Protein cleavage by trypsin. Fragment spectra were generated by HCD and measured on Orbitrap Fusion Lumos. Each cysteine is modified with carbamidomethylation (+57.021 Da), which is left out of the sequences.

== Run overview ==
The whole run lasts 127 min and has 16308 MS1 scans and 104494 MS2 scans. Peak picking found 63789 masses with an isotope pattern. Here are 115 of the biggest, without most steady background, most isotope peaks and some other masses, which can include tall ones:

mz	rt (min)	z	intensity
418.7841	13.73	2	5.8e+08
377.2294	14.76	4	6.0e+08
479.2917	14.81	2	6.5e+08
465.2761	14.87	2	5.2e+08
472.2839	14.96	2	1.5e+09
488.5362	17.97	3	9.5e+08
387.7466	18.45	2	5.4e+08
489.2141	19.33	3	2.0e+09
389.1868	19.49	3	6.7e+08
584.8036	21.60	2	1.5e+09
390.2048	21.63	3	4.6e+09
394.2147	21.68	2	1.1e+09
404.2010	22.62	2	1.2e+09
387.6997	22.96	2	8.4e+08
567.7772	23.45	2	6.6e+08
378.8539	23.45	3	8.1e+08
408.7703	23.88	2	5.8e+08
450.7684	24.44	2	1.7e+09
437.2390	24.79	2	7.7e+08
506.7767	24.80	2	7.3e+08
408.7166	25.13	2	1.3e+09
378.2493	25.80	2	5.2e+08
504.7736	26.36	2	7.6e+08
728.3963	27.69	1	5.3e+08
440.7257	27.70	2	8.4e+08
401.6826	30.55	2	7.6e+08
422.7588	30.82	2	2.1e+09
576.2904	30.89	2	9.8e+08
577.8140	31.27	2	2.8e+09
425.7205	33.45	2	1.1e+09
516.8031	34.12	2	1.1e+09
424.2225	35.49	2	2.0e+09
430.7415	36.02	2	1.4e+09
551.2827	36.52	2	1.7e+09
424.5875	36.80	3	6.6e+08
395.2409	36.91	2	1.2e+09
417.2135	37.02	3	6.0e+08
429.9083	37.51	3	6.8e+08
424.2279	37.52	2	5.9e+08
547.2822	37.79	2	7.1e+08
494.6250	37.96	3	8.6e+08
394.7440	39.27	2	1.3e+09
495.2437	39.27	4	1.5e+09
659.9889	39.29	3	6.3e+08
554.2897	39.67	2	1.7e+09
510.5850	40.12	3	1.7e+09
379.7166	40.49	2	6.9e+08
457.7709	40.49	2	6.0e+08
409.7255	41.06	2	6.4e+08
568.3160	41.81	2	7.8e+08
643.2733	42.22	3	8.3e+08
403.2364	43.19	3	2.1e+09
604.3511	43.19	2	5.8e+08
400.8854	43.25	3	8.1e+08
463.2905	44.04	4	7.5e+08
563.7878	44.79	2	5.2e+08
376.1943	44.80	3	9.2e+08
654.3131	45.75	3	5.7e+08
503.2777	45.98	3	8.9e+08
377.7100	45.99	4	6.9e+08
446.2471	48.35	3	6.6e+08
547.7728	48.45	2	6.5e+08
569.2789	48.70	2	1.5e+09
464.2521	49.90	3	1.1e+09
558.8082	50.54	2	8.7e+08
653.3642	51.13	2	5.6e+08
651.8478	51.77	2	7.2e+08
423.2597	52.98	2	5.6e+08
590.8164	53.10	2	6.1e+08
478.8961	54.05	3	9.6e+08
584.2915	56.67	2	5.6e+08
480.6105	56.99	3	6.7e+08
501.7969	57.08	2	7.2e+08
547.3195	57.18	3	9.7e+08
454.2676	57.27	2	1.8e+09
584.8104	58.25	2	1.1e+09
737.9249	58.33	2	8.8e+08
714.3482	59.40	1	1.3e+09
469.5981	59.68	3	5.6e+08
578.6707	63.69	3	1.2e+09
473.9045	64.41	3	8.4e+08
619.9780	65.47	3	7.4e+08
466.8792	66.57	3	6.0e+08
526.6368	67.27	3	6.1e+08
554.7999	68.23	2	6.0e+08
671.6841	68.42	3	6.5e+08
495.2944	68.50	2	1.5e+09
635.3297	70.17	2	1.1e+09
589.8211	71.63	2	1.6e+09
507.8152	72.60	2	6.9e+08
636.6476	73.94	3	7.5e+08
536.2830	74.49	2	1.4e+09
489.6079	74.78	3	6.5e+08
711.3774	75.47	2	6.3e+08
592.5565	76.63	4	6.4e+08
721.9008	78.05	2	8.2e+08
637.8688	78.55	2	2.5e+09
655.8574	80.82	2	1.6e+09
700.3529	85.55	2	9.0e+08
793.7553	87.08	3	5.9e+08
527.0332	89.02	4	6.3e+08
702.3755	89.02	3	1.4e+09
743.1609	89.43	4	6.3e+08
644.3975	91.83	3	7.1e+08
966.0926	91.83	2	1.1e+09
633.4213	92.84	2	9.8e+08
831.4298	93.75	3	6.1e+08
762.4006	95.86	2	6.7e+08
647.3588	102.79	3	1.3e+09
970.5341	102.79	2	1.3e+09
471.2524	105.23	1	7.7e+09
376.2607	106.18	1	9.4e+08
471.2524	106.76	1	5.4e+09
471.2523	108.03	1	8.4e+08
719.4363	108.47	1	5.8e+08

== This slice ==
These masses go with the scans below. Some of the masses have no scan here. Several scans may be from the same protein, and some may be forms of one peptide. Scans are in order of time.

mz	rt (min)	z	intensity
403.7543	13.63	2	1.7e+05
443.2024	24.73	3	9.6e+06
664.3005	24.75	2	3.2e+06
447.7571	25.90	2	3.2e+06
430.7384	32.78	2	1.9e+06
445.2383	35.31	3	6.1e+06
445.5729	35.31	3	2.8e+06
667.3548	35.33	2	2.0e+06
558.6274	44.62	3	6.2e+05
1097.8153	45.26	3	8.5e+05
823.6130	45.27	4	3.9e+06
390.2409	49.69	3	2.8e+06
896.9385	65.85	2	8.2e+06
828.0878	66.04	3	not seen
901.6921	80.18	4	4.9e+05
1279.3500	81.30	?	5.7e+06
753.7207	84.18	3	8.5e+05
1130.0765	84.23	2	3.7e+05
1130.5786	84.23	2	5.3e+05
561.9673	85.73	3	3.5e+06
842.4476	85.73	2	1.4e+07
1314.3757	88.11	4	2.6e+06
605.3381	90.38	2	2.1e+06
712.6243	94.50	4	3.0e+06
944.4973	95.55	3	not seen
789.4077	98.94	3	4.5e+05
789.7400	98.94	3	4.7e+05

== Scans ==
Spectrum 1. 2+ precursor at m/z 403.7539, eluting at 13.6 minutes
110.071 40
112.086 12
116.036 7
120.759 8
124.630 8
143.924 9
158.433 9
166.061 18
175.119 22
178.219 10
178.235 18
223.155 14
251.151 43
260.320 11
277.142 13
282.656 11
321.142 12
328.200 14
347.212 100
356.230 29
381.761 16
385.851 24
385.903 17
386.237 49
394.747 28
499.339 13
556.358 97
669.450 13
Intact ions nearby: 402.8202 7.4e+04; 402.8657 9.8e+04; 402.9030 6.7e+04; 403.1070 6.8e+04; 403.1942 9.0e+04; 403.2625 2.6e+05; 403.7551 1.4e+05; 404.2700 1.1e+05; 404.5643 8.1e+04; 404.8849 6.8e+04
Proposed sequence: LHGKPVR
ID confidence: high, 95%
Fragment ions: 175.119 = y1 +R; 499.339 = y4 +KPV; 556.358 = y5 +G; 347.212 = y6(2+) +H; 251.151 = b2 +LH; 223.155 = a2; 394.747 = precursor-H2O(2+); 110.071 = Imm-H; 112.086 = Imm-R-NH3

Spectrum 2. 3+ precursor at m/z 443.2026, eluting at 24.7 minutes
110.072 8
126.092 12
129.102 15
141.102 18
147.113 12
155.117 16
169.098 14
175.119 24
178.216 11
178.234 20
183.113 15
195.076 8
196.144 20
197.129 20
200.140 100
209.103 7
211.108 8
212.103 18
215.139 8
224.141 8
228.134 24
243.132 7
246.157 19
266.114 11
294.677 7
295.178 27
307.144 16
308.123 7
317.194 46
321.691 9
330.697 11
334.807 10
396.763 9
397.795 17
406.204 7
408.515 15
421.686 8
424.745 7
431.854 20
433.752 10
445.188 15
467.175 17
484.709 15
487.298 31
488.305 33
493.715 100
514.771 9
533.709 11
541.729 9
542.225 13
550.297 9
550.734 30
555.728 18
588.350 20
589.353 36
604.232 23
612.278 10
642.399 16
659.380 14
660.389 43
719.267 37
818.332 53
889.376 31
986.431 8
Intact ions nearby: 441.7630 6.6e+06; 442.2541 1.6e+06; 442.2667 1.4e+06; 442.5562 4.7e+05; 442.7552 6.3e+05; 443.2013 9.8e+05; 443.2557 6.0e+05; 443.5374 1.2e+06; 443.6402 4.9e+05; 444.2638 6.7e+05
Proposed sequence: NINPAVDHCCK
ID confidence: very high, 99%
Fragment ions: 147.113 = y1 +K; 307.144 = y2 +C; 467.175 = y3 +C; 604.232 = y4 +H; 719.267 = y5 +D; 818.332 = y6 +V; 889.376 = y7 +A; 445.188 = y7(2+); 986.431 = y8 +P; 493.715 = y8(2+); 550.734 = y9(2+) +N; 228.134 = b2 +NI; 129.102 = y1-H2O; 484.709 = y8-H2O(2+); 541.729 = y9-H2O(2+); 542.225 = y9-NH3(2+); 211.108 = b2-NH3; 200.140 = a2; 141.102 = int PA-CO; 169.098 = int PA; 212.103 = int NP; 110.072 = Imm-H

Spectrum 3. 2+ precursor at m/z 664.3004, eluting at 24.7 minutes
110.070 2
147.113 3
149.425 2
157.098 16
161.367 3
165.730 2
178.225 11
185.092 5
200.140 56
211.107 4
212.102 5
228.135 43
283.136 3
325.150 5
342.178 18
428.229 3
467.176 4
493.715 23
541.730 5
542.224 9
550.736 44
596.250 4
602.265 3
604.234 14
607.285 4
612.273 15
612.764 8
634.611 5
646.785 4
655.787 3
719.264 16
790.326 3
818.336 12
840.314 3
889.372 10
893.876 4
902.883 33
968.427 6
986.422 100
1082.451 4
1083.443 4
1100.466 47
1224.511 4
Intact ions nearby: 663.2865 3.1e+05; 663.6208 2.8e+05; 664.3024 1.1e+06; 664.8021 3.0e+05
Same neutral mass as scan 2, at another charge and at about the same time. The peaks in common include that scan's y3, y4, y5, y6, y7, y8, y8(2+) and y9(2+).
Proposed sequence: NINPAVDHCCK
ID confidence: very high, 99%
Fragment ions: 147.113 = y1 +K; 467.176 = y3 +CC; 604.234 = y4 +H; 719.264 = y5 +D; 818.336 = y6 +V; 889.372 = y7 +A; 986.422 = y8 +P; 493.715 = y8(2+); 1100.466 = y9 +N; 550.736 = y9(2+); 607.285 = y10(2+) +I; 228.135 = b2 +NI; 342.178 = b3 +N; 1082.451 = y9-H2O; 1083.443 = y9-NH3; 541.730 = y9-H2O(2+); 542.224 = y9-NH3(2+); 211.107 = b2-NH3; 325.150 = b3-NH3; 200.140 = a2; 655.787 = precursor-NH3(2+); 212.102 = int NP; 110.070 = Imm-H

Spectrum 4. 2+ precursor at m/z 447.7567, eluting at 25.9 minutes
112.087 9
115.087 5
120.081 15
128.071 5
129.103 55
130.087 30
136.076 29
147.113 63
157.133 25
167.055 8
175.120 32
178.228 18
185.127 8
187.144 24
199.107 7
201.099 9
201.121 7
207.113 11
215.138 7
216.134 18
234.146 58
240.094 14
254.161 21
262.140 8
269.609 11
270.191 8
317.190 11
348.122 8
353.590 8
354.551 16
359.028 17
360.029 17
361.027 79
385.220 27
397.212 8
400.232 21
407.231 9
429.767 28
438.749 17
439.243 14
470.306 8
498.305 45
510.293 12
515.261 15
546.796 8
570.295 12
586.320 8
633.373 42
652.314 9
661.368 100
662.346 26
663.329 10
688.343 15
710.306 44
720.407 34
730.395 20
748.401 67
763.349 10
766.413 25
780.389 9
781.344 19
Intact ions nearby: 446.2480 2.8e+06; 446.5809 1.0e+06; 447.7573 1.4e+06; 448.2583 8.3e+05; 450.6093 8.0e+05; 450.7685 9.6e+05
Proposed sequence: IRDIYSK
ID confidence: high, 85%
Other candidates: LRDLYSK [very low, 10%]
Leucine and isoleucine cannot be told apart here.
Fragment ions for the leading candidate: 147.113 = y1 +K; 234.146 = y2 +S; 397.212 = y3 +Y; 510.293 = y4 +I; 270.191 = b2 +IR; 385.220 = b3 +D; 498.305 = b4 +I; 661.368 = b5 +Y; 748.401 = b6 +S; 129.103 = y1-H2O; 130.087 = y1-NH3; 216.134 = y2-H2O; 730.395 = b6-H2O; 633.373 = a5; 720.407 = a6; 438.749 = precursor-H2O(2+); 439.243 = precursor-NH3(2+); 112.087 = Imm-R-NH3; 136.076 = Imm-Y

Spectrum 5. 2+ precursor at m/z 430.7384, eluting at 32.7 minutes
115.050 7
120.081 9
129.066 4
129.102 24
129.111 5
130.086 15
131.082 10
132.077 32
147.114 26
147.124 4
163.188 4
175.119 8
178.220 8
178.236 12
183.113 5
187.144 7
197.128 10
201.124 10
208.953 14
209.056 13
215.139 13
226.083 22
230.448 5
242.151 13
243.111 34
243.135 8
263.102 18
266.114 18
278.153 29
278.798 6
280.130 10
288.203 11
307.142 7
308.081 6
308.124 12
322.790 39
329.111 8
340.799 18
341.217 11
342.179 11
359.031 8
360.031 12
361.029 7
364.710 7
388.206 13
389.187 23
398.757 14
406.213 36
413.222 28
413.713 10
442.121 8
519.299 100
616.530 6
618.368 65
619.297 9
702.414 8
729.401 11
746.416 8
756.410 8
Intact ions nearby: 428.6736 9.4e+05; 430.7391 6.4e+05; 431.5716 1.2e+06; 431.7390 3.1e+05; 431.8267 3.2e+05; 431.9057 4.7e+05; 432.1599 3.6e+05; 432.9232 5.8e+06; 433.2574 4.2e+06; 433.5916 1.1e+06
Proposed sequence: NQVIQMK
ID confidence: very high, 99%
Fragment ions: 147.114 = y1 +K; 278.153 = y2 +M; 406.213 = y3 +Q; 519.299 = y4 +I; 618.368 = y5 +V; 243.111 = b2 +NQ; 342.179 = b3 +V; 129.102 = y1-H2O; 130.086 = y1-NH3; 388.206 = y3-H2O; 389.187 = y3-NH3; 729.401 = y6-NH3; 226.083 = b2-NH3; 242.151 = int IQ; 341.217 = int QVI

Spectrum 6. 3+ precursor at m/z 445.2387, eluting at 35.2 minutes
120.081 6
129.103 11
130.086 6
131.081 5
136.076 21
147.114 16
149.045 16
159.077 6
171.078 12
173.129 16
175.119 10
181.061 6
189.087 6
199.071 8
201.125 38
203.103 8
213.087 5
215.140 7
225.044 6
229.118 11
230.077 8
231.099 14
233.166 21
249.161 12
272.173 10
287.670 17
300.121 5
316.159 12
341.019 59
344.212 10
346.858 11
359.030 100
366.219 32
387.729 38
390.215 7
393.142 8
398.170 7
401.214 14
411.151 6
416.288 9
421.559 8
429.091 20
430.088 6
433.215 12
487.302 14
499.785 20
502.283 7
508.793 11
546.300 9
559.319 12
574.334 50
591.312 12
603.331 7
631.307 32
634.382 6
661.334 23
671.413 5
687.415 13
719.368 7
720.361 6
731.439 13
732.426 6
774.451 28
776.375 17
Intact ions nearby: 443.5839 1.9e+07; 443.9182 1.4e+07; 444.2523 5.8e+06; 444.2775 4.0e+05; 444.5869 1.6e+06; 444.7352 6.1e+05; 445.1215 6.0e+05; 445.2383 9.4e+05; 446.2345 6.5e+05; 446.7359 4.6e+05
Proposed sequence: ESTEISLSSKPR
ID confidence: very high, 99%
Fragment ions: 175.119 = y1 +R; 272.173 = y2 +P; 487.302 = y4 +SK; 574.334 = y5 +S; 287.670 = y5(2+); 687.415 = y6 +L; 344.212 = y6(2+); 774.451 = y7 +S; 387.729 = y7(2+); 508.793 = y9(2+) +EI; 559.319 = y10(2+) +T; 499.785 = y9-H2O(2+); 199.071 = b2-H2O; 300.121 = b3-H2O; 189.087 = a2

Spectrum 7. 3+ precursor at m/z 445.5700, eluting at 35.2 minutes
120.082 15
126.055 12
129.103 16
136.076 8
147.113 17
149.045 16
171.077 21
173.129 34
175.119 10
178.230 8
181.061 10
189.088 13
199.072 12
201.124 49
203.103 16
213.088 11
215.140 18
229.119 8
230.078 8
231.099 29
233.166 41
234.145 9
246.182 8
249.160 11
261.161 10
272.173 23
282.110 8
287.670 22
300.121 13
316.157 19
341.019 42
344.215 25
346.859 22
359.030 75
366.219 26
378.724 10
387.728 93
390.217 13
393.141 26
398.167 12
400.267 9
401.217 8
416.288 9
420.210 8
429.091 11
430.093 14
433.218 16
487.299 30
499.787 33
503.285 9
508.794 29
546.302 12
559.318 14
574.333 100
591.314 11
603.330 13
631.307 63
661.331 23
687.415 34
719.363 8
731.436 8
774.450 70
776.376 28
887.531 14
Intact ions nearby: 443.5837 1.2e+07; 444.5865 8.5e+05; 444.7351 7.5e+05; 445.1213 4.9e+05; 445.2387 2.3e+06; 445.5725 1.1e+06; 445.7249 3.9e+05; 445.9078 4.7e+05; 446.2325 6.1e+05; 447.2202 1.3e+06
Proposed sequence: ESTEISLSSKPR via the M+1 peak
ID confidence: high, 90%
Fragment ions: 175.119 = y1 +R; 272.173 = y2 +P; 400.267 = y3 +K; 487.299 = y4 +S; 574.333 = y5 +S; 287.670 = y5(2+); 687.415 = y6 +L; 344.215 = y6(2+); 774.450 = y7 +S; 387.728 = y7(2+); 887.531 = y8 +I; 508.794 = y9(2+) +E; 559.318 = y10(2+) +T; 378.724 = y7-H2O(2+); 499.787 = y9-H2O(2+); 199.072 = b2-H2O; 300.121 = b3-H2O; 189.088 = a2

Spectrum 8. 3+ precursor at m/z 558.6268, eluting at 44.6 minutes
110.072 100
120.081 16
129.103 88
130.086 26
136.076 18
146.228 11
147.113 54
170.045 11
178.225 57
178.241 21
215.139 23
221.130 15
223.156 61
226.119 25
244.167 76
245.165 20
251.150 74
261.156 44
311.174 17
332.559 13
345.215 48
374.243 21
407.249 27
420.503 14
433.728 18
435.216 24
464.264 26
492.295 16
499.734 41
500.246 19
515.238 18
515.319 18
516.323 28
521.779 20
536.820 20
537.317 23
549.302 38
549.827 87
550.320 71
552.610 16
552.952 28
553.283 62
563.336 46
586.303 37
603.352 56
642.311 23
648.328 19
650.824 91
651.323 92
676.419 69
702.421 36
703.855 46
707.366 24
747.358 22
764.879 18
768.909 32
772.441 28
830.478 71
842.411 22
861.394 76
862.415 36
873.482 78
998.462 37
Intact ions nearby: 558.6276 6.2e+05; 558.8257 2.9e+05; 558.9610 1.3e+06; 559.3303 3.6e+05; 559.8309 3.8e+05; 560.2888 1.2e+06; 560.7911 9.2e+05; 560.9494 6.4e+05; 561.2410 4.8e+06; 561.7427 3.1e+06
Proposed sequence: HLQLAIHNDEELNK
ID confidence: very high, 99%
Fragment ions: 147.113 = y1 +K; 261.156 = y2 +N; 374.243 = y3 +L; 747.358 = y6 +DEE; 861.394 = y7 +N; 998.462 = y8 +H; 499.734 = y8(2+); 648.328 = y11(2+) +LAI; 768.909 = y13(2+) +LQ; 251.150 = b2 +HL; 492.295 = b4 +QL; 563.336 = b5 +A; 676.419 = b6 +I; 407.249 = b7(2+) +H; 464.264 = b8(2+) +N; 521.779 = b9(2+) +D; 586.303 = b10(2+) +E; 650.824 = b11(2+) +E; 707.366 = b12(2+) +L; 129.103 = y1-H2O; 130.086 = y1-NH3; 703.855 = y12-NH3(2+); 642.311 = b11-NH3(2+); 223.156 = a2; 552.952 = precursor-NH3(3+); 110.072 = Imm-H; 651.323 = b11(2+) isotope

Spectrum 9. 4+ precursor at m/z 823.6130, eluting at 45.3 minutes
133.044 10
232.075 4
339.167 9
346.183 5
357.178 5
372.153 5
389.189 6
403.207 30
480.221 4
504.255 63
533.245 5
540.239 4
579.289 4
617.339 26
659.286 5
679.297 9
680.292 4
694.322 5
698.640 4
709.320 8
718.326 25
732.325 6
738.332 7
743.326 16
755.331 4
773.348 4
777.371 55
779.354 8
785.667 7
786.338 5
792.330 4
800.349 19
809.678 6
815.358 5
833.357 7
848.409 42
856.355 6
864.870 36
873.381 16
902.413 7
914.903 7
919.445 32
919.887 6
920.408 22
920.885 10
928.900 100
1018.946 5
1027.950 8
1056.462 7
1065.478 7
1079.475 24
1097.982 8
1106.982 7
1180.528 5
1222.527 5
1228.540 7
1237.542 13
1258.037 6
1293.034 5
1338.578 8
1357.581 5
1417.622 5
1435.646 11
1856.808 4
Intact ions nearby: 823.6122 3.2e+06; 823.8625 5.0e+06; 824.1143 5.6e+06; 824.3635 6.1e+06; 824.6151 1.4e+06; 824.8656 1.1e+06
Proposed sequence: AAEAHVDAHYYEQNEQPTGTCAACITGGNR
ID confidence: very high, 99%
Fragment ions: 346.183 = y3 +GNR; 403.207 = y4 +G; 504.255 = y5 +T; 617.339 = y6 +I; 777.371 = y7 +C; 389.189 = y7(2+); 848.409 = y8 +A; 919.445 = y9 +A; 1079.475 = y10 +C; 540.239 = y10(2+); 1180.528 = y11 +T; 1237.542 = y12 +G; 1435.646 = y14 +PT; 718.326 = y14(2+); 480.221 = b5; 579.289 = b6 +V; 694.322 = b7 +D; 902.413 = b9 +AH; 1065.478 = b10 +Y; 533.245 = b10(2+); 1228.540 = b11 +Y; 1357.581 = b12 +E; 679.297 = b12(2+); 743.326 = b13(2+) +Q; 800.349 = b14(2+) +N; 864.870 = b15(2+) +E; 1856.808 = b16 +Q; 928.900 = b16(2+); 1027.950 = b18(2+) +PT; 1056.462 = b19(2+) +G; 1106.982 = b20(2+) +T; 738.332 = b20(3+); 1222.527 = b22(2+) +CA; 1258.037 = b23(2+) +A; 709.320 = y14-H2O(2+); 773.348 = y15-H2O(2+); 856.355 = b15-NH3(2+); 919.887 = b16-H2O(2+); 1018.946 = b18-H2O(2+); 1097.982 = b20-H2O(2+); 232.075 = int CA; 357.178 = int PTGT; 372.153 = int EQN; 133.044 = Imm-C(cam)

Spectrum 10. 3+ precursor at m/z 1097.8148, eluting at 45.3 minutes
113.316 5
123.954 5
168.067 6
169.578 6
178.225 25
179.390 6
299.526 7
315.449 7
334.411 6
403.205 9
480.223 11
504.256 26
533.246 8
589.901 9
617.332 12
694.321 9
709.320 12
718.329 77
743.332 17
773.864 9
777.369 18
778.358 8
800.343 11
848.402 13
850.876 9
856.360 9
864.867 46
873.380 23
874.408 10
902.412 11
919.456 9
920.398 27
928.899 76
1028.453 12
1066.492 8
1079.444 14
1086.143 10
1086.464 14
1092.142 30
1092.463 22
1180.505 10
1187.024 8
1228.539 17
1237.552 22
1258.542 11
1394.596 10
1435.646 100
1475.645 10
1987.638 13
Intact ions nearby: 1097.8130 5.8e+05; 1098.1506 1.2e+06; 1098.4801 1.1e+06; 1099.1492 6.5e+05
Same neutral mass as scan 9, at another charge and at about the same time. Shared peaks include that scan's y6, y7, y8, y9, y11, y12, y14 and y14(2+).
Proposed sequence: AAEAHVDAHYYEQNEQPTGTCAACITGGNR
ID confidence: very high, 99%
Fragment ions: 403.205 = y4; 504.256 = y5 +T; 617.332 = y6 +I; 777.369 = y7 +C; 848.402 = y8 +A; 919.456 = y9 +A; 1180.505 = y11 +TC; 1237.552 = y12 +G; 1435.646 = y14 +PT; 718.329 = y14(2+); 480.223 = b5; 694.321 = b7 +VD; 902.412 = b9 +AH; 533.246 = b10(2+) +Y; 1228.539 = b11 +Y; 743.332 = b13(2+) +EQ; 800.343 = b14(2+) +N; 864.867 = b15(2+) +E; 928.899 = b16(2+) +Q; 1394.596 = b25(2+); 709.320 = y14-H2O(2+); 856.360 = b15-NH3(2+); 920.398 = b16-NH3(2+); 1092.142 = precursor-NH3(3+)

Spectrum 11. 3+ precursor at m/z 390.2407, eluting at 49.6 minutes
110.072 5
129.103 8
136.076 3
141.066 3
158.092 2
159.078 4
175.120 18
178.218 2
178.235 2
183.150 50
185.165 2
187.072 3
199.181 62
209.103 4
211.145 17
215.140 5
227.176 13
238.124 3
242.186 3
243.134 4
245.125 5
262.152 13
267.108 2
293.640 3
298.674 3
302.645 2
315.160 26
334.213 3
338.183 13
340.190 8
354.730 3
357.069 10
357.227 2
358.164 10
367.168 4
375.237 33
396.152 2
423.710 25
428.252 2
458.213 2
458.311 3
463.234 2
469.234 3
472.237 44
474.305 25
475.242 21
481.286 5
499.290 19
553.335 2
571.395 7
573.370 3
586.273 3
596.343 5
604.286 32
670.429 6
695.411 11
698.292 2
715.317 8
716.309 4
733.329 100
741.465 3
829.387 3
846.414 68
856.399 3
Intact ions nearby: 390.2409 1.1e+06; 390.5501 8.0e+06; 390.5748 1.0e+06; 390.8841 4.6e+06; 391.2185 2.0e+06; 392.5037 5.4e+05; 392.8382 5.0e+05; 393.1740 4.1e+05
Proposed sequence: GELKAPVVLSR
ID confidence: very high, 99%
Fragment ions: 175.120 = y1 +R; 262.152 = y2 +S; 375.237 = y3 +L; 474.305 = y4 +V; 573.370 = y5 +V; 670.429 = y6 +P; 741.465 = y7 +A; 187.072 = b2 +GE; 428.252 = b4 +LK; 499.290 = b5 +A; 596.343 = b6 +P; 298.674 = b6(2+); 695.411 = b7 +V; 158.092 = y1-NH3; 245.125 = y2-NH3; 357.227 = y3-H2O; 159.078 = a2

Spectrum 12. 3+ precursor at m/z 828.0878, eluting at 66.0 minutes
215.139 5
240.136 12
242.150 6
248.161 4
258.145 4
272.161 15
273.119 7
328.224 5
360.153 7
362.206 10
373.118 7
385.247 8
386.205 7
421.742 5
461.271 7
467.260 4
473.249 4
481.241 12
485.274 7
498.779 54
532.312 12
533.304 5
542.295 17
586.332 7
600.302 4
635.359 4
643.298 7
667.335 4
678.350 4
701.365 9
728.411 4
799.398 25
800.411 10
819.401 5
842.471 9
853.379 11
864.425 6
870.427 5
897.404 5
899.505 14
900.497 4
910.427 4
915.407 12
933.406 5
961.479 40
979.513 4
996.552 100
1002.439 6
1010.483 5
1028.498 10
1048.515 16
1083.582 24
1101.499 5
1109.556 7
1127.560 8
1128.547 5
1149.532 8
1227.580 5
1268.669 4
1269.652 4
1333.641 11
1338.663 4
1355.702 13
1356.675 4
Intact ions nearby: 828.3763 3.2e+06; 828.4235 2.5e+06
Proposed sequence: GSIQVDGEELVSGQSPGPNVAVNTK
ID confidence: very high, 99%
Fragment ions: 248.161 = y2 +TK; 362.206 = y3 +N; 461.271 = y4 +V; 532.312 = y5 +A; 842.471 = y8 +PNV; 421.742 = y8(2+); 899.505 = y9 +G; 996.552 = y10 +P; 498.779 = y10(2+); 1083.582 = y11 +S; 542.295 = y11(2+); 1268.669 = y13 +GQ; 1355.702 = y14 +S; 678.350 = y14(2+); 258.145 = b3 +GSI; 386.205 = b4 +Q; 485.274 = b5 +V; 600.302 = b6 +D; 915.407 = b9 +GEE; 1028.498 = b10 +L; 1127.560 = b11 +V; 979.513 = y10-NH3; 1338.663 = y14-NH3; 240.136 = b3-H2O; 467.260 = b5-H2O; 897.404 = b9-H2O; 1010.483 = b10-H2O; 1109.556 = b11-H2O; 242.150 = int IQ; 273.119 = int SGQ; 360.153 = int SGQS

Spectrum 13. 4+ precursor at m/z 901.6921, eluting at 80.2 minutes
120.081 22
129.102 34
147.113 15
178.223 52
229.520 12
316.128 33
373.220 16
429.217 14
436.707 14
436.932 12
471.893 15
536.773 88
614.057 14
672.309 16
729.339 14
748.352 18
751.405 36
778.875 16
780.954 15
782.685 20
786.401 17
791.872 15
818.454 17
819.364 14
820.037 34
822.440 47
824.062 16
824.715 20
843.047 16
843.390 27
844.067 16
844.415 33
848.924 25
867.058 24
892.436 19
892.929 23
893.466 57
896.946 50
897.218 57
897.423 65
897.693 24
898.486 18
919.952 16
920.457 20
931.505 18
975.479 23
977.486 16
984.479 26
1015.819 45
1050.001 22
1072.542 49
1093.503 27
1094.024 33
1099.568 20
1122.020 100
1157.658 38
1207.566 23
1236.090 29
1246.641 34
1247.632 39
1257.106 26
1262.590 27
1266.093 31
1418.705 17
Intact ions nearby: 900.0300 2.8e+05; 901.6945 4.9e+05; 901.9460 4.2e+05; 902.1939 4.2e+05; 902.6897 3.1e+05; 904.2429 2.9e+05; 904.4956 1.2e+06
Proposed sequence: EWIKPIMFSGGIGSMEADHVSKEPPETGMDVVK via the M+2 peak
ID confidence: high, 90%
Fragment ions: 147.113 = y1 +K; 975.479 = y9; 1072.542 = y10 +P; 536.773 = y10(2+); 919.952 = y17(2+); 984.479 = y18(2+) +E; 1050.001 = y19(2+) +M; 1122.020 = y21(2+) +GS; 748.352 = y21(3+); 824.062 = y24(3+) +GGI; 1015.819 = y29(3+); 316.128 = b2 +EW; 429.217 = b3 +I; 898.486 = b7; 1246.641 = b11; 1093.503 = b20(2+); 729.339 = b20(3+); 844.067 = b23(3+) +SKE; 129.102 = y1-H2O; 1257.106 = b23-NH3(2+); 896.946 = precursor-NH3(4+); 120.081 = Imm-F; 920.457 = y17(2+) isotope

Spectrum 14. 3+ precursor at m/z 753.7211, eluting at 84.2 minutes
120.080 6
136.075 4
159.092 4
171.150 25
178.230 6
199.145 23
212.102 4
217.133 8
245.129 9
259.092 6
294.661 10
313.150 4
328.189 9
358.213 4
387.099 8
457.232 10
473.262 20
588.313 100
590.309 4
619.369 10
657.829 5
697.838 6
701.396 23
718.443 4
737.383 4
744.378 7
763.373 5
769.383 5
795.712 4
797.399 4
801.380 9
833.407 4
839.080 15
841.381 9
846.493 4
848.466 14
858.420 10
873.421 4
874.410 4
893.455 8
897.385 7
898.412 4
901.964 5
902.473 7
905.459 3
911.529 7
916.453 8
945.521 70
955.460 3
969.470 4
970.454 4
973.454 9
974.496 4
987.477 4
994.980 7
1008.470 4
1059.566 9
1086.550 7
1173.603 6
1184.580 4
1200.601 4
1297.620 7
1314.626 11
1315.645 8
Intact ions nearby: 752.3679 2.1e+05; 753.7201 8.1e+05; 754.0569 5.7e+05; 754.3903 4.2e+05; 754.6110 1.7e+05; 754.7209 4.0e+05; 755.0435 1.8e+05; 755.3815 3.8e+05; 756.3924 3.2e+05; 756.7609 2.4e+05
Proposed sequence: VVEEPNTFGLNNPFLPQTSR
ID confidence: very high, 99%
Fragment ions: 588.313 = y5; 294.661 = y5(2+); 701.396 = y6 +L; 848.466 = y7 +F; 945.521 = y8 +P; 473.262 = y8(2+); 1059.566 = y9 +N; 1173.603 = y10 +N; 901.964 = y16(2+); 199.145 = b2 +VV; 328.189 = b3 +E; 457.232 = b4 +E; 769.383 = b7 +PNT; 916.453 = b8 +F; 973.454 = b9 +G; 1086.550 = b10 +L; 1200.601 = b11 +N; 1314.626 = b12 +N; 245.129 = y2-NH3; 737.383 = y13-NH3(2+); 893.455 = y16-NH3(2+); 955.460 = b9-H2O; 1297.620 = b12-NH3; 171.150 = a2; 212.102 = int PN; 259.092 = int EE; 313.150 = int PNT; 358.213 = int PFL; 120.080 = Imm-F; 902.473 = y16(2+) isotope

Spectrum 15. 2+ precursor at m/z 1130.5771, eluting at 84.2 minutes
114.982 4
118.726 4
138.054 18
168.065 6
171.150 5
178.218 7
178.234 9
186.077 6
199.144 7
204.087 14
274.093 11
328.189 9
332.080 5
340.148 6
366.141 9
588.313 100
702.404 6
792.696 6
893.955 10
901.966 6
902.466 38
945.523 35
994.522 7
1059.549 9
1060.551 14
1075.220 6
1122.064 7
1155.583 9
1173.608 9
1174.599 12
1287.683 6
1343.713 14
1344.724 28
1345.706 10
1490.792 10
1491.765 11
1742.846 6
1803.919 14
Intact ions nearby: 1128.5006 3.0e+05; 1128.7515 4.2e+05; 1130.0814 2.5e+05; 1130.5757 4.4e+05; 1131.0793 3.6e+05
Proposed sequence: VVEEPN[+0.9840]TFGLNNPFLPQTSR
ID confidence: very low, 35%
Other candidates: VVEEPNTFGLNNPFLPQTSR via the M+1 peak [very low, 35%]; VVEEPNTFGLNN[+0.9840]PFLPQTSR [very low, 15%]
Either deamidation, or the instrument picked a heavier isotope.
Fragment ions for the leading candidate: 588.313 = y5; 945.523 = y8 +PFL; 1173.608 = y10 +NN; 1343.713 = y12 +GL; 1490.792 = y13 +F; 1803.919 = y16 +PN[+0.9840]T; 902.466 = y16(2+); 199.144 = b2 +VV; 328.189 = b3 +E; 1155.583 = y10-H2O; 893.955 = y16-NH3(2+); 171.150 = a2; 1122.064 = precursor-NH3(2+)

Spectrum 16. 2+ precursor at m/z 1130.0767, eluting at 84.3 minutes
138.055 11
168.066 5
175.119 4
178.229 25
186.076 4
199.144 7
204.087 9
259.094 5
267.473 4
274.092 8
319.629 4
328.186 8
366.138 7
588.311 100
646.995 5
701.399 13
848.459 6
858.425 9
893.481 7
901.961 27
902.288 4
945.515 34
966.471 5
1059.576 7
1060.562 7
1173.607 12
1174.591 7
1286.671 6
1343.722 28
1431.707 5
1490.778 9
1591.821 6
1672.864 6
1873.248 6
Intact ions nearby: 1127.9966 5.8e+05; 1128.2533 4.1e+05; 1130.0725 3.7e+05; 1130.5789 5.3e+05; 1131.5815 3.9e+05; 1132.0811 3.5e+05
The same neutral mass as scan 14, in a different charge state and at about the same time. Shared peaks include scan 14's b2, b3, y5, y6, y7, y8, y10 and y16(2+).
Proposed sequence: VVEEPNTFGLNNPFLPQTSR
ID confidence: very high, 99%
Fragment ions: 175.119 = y1 +R; 588.311 = y5; 701.399 = y6 +L; 848.459 = y7 +F; 945.515 = y8 +P; 1173.607 = y10 +NN; 1286.671 = y11 +L; 1343.722 = y12 +G; 1490.778 = y13 +F; 1591.821 = y14 +T; 901.961 = y16(2+) +PN; 966.471 = y17(2+) +E; 199.144 = b2 +VV; 328.186 = b3 +E; 259.094 = int EE

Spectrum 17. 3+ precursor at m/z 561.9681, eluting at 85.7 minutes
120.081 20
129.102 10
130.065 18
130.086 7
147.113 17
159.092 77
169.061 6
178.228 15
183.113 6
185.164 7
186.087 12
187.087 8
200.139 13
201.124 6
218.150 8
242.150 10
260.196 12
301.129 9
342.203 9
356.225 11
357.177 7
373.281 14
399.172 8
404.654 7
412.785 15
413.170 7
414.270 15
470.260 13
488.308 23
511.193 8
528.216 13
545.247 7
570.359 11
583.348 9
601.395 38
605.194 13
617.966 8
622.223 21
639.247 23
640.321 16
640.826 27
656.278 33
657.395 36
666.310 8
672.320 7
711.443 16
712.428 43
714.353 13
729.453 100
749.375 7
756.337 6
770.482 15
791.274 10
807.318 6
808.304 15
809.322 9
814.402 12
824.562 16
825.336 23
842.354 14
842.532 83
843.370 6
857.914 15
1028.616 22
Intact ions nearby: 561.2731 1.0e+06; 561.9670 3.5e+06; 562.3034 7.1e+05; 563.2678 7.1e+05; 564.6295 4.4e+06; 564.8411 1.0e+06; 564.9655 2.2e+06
Proposed sequence: ANNNNQWLQIDLLK
ID confidence: very high, 99%
Fragment ions: 147.113 = y1 +K; 260.196 = y2 +L; 373.281 = y3 +L; 488.308 = y4 +D; 601.395 = y5 +I; 729.453 = y6 +Q; 842.532 = y7 +L; 1028.616 = y8 +W; 186.087 = b2 +AN; 528.216 = b5 +NNN; 656.278 = b6 +Q; 842.354 = b7 +W; 129.102 = y1-H2O; 130.086 = y1-NH3; 711.443 = y6-H2O; 712.428 = y6-NH3; 356.225 = y6-H2O(2+); 169.061 = b2-NH3; 511.193 = b5-NH3; 639.247 = b6-NH3; 825.336 = b7-NH3; 242.150 = int LQ; 342.203 = int IDL; 357.177 = int QID; 470.260 = int LQID; 159.092 = Imm-W

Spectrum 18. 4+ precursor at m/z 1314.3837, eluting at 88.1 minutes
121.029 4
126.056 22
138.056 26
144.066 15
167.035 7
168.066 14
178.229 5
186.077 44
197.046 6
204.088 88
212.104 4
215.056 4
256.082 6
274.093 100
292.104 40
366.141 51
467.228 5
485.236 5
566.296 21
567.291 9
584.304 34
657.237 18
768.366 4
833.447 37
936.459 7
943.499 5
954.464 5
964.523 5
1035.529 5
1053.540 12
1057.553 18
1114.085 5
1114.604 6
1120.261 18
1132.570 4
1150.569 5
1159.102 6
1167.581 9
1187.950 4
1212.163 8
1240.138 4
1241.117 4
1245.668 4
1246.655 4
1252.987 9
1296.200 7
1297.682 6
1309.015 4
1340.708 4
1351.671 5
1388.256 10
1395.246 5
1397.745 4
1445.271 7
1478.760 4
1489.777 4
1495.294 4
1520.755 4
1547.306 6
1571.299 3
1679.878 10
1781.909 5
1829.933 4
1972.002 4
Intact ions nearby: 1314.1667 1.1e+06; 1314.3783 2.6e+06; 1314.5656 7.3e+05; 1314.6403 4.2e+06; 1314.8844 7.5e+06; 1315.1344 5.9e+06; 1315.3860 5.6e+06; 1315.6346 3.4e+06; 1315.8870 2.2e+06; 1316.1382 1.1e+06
Proposed sequence: no confident match

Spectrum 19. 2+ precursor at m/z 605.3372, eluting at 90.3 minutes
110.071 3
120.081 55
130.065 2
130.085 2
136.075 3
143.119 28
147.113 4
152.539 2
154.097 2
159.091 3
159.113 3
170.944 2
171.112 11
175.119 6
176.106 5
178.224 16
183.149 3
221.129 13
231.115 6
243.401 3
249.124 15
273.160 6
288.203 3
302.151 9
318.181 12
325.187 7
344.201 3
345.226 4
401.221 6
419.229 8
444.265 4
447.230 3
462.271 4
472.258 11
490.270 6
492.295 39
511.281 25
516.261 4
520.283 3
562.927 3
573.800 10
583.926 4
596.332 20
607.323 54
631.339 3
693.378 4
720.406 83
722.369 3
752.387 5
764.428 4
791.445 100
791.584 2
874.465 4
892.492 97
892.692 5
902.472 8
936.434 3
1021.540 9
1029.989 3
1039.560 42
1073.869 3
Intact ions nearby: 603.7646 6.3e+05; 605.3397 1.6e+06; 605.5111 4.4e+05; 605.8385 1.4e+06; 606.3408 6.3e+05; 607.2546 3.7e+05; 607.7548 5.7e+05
Proposed sequence: GLFTAIDFGLR
ID confidence: very high, 99%
Fragment ions: 175.119 = y1 +R; 288.203 = y2 +L; 345.226 = y3 +G; 492.295 = y4 +F; 607.323 = y5 +D; 720.406 = y6 +I; 791.445 = y7 +A; 892.492 = y8 +T; 1039.560 = y9 +F; 520.283 = y9(2+); 171.112 = b2 +GL; 318.181 = b3 +F; 419.229 = b4 +T; 490.270 = b5 +A; 1021.540 = y9-H2O; 511.281 = y9-H2O(2+); 401.221 = b4-H2O; 472.258 = b5-H2O; 143.119 = a2; 462.271 = a5; 596.332 = precursor-H2O(2+); 221.129 = int FT-CO; 231.115 = int FT-H2O; 249.124 = int FT; 120.081 = Imm-F

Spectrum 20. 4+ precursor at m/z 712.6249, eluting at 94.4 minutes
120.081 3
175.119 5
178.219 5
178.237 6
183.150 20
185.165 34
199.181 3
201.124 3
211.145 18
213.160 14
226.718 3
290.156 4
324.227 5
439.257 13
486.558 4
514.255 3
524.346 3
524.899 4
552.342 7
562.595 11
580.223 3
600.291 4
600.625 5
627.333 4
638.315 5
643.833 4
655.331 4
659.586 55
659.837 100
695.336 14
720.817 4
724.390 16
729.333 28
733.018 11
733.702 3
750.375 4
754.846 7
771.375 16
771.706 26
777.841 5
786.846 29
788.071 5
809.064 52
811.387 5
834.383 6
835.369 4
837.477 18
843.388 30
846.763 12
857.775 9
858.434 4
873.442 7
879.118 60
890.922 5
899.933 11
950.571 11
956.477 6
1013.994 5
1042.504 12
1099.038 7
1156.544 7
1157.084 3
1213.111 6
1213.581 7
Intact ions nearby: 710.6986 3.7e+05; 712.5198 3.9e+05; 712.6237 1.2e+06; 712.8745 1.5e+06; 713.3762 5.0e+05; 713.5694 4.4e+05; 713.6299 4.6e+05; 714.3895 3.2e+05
Proposed sequence: LVPLLDIGDIIIDGGNSEYRDTM[+15.9949]RR
ID confidence: very high, 99%
Fragment ions: 175.119 = y1 +R; 290.156 = y4(2+) +TM[+15.9949]R; 729.333 = y12(2+); 486.558 = y12(3+); 786.846 = y13(2+) +D; 524.899 = y13(3+); 843.388 = y14(2+) +I; 562.595 = y14(3+); 899.933 = y15(2+) +I; 600.291 = y15(3+); 956.477 = y16(2+) +I; 1013.994 = y17(2+) +D; 1042.504 = y18(2+) +G; 695.336 = y18(3+); 1099.038 = y19(2+) +I; 1156.544 = y20(2+) +D; 771.375 = y20(3+); 809.064 = y21(3+) +L; 846.763 = y22(3+) +L; 879.118 = y23(3+) +P; 659.586 = y23(4+); 213.160 = b2 +LV; 720.817 = y12-NH3(2+); 754.846 = y13-CH4SO(2+); 777.841 = y13-H2O(2+); 811.387 = y14-CH4SO(2+); 834.383 = y14-H2O(2+); 890.922 = y15-H2O(2+); 185.165 = a2; 183.150 = int PL-CO; 211.145 = int PL; 324.227 = int PLL; 439.257 = int PLLD; 552.342 = int PLLDI; 600.625 = y15(3+) isotope; 659.837 = y23(4+) isotope; 771.706 = y20(3+) isotope

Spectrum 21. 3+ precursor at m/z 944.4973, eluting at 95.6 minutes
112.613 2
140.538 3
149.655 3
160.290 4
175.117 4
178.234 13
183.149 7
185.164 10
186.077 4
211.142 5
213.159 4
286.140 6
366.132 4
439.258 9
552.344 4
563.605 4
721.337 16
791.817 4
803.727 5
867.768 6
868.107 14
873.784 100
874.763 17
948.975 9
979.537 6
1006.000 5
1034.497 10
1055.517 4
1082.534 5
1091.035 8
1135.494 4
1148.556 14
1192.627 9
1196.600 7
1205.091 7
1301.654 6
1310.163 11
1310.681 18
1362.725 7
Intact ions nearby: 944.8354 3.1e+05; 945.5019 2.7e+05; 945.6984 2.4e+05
Relative to scan 20, the neutral mass is about 16.00 Da lighter. Shared peaks include that scan's b2 and y1. Moved by the same mass, divided by the ion's charge: scan 20's y12(2+) to 721.337, y17(2+) to 1006.000, y18(2+) to 1034.497, y19(2+) to 1091.035, y20(2+) to 1148.556.
Proposed sequence: LVPLLDIGDIIIDGGNSEYRDTMRR
ID confidence: high, 90%
Fragment ions: 175.117 = y1 +R; 721.337 = y12(2+); 1006.000 = y17(2+); 1034.497 = y18(2+) +G; 1091.035 = y19(2+) +I; 1148.556 = y20(2+) +D; 1205.091 = y21(2+) +L; 1310.163 = y23(2+) +PL; 873.784 = y23(3+); 213.159 = b2 +LV; 1082.534 = y19-NH3(2+); 1196.600 = y21-NH3(2+); 1301.654 = y23-NH3(2+); 185.164 = a2; 286.140 = int DIG; 439.258 = int PLLD

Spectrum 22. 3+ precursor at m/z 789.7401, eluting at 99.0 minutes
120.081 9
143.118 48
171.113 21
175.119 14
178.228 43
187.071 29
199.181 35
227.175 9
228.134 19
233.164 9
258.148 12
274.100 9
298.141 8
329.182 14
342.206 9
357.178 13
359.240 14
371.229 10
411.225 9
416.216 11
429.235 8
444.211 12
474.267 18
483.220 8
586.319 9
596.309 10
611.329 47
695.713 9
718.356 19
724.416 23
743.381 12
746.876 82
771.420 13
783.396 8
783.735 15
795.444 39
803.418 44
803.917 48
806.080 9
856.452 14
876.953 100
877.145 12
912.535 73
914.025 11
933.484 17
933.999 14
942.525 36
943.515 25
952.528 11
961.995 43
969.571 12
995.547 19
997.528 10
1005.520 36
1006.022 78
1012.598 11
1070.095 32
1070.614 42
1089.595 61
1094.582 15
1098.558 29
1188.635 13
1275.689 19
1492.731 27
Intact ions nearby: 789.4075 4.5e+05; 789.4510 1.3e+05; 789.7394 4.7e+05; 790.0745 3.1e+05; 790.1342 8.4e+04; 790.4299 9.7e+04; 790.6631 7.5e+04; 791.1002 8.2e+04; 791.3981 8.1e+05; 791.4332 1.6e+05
Proposed sequence: GLGESGIFLGCSVFFAIHDAIR via the M+1 peak
ID confidence: very high, 99%
Fragment ions: 175.119 = y1 +R; 359.240 = y3 +AI; 474.267 = y4 +D; 611.329 = y5 +H; 724.416 = y6 +I; 795.444 = y7 +A; 942.525 = y8 +F; 1089.595 = y9 +F; 1188.635 = y10 +V; 1275.689 = y11 +S; 718.356 = y12(2+) +C; 1492.731 = y13 +G; 746.876 = y13(2+); 803.418 = y14(2+) +L; 876.953 = y15(2+) +F; 933.484 = y16(2+) +I; 961.995 = y17(2+) +G; 1005.520 = y18(2+) +S; 1098.558 = y20(2+) +GE; 171.113 = b2 +GL; 228.134 = b3 +G; 357.178 = b4 +E; 444.211 = b5 +S; 586.319 = y10-NH3(2+); 483.220 = b6-H2O; 596.309 = b7-H2O; 743.381 = b8-H2O; 856.452 = b9-H2O; 143.118 = a2; 329.182 = a4; 416.216 = a5; 783.396 = precursor-H2O(3+); 783.735 = precursor-NH3(3+); 187.071 = int GE; 258.148 = int SGI; 120.081 = Imm-F; 803.917 = y14(2+) isotope; 1006.022 = y18(2+) isotope

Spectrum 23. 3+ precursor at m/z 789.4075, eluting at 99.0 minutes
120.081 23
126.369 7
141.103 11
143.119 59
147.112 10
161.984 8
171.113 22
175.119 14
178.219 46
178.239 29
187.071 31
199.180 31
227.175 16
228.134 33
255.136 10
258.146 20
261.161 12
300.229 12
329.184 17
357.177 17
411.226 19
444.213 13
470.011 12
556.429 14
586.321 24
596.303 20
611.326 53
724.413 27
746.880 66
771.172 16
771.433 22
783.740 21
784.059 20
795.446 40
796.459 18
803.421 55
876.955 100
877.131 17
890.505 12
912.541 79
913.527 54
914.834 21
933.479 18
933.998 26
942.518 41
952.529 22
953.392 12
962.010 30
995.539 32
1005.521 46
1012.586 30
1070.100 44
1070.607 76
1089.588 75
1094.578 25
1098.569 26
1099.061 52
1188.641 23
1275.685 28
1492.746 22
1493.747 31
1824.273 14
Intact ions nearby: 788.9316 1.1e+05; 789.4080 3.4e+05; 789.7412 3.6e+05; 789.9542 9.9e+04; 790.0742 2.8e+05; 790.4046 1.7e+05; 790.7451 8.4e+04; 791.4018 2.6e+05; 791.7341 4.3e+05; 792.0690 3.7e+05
Proposed sequence: GLGESGIFLGCSVFFAIHDAIR
ID confidence: very high, 99%
Fragment ions: 175.119 = y1 +R; 611.326 = y5; 724.413 = y6 +I; 795.446 = y7 +A; 942.518 = y8 +F; 1089.588 = y9 +F; 1188.641 = y10 +V; 1275.685 = y11 +S; 1492.746 = y13 +GC; 746.880 = y13(2+); 803.421 = y14(2+) +L; 876.955 = y15(2+) +F; 933.479 = y16(2+) +I; 962.010 = y17(2+) +G; 1005.521 = y18(2+) +S; 1098.569 = y20(2+) +GE; 171.113 = b2 +GL; 228.134 = b3 +G; 357.177 = b4 +E; 444.213 = b5 +S; 586.321 = y10-NH3(2+); 596.303 = b7-H2O; 143.119 = a2; 329.184 = a4; 783.740 = precursor-NH3(3+); 187.071 = int GE; 258.146 = int SGI; 261.161 = int IF; 120.081 = Imm-F; 1493.747 = y13 isotope

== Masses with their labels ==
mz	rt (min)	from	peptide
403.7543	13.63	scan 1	LHGKPVR
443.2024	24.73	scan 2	NINPAVDHCCK
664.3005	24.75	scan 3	NINPAVDHCCK
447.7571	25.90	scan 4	IRDIYSK
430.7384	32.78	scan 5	NQVIQMK
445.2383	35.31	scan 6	ESTEISLSSKPR
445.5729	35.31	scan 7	ESTEISLSSKPR via the M+1 peak
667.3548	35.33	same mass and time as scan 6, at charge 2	ESTEISLSSKPR
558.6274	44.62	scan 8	HLQLAIHNDEELNK
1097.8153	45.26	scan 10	AAEAHVDAHYYEQNEQPTGTCAACITGGNR
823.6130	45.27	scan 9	AAEAHVDAHYYEQNEQPTGTCAACITGGNR
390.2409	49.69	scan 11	GELKAPVVLSR
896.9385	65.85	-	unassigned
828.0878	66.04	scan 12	GSIQVDGEELVSGQSPGPNVAVNTK
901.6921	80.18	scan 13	EWIKPIMFSGGIGSMEADHVSKEPPETGMDVVK via the M+2 peak
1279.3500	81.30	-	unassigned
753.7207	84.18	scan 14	VVEEPNTFGLNNPFLPQTSR
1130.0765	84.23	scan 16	VVEEPNTFGLNNPFLPQTSR
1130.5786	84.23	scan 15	VVEEPN[+0.9840]TFGLNNPFLPQTSR (uncertain)
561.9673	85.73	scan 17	ANNNNQWLQIDLLK
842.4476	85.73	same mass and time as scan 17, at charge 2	ANNNNQWLQIDLLK
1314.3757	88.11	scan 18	unassigned
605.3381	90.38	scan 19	GLFTAIDFGLR
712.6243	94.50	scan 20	LVPLLDIGDIIIDGGNSEYRDTM[+15.9949]RR
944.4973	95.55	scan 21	LVPLLDIGDIIIDGGNSEYRDTMRR
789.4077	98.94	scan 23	GLGESGIFLGCSVFFAIHDAIR
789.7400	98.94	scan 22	GLGESGIFLGCSVFFAIHDAIR via the M+1 peak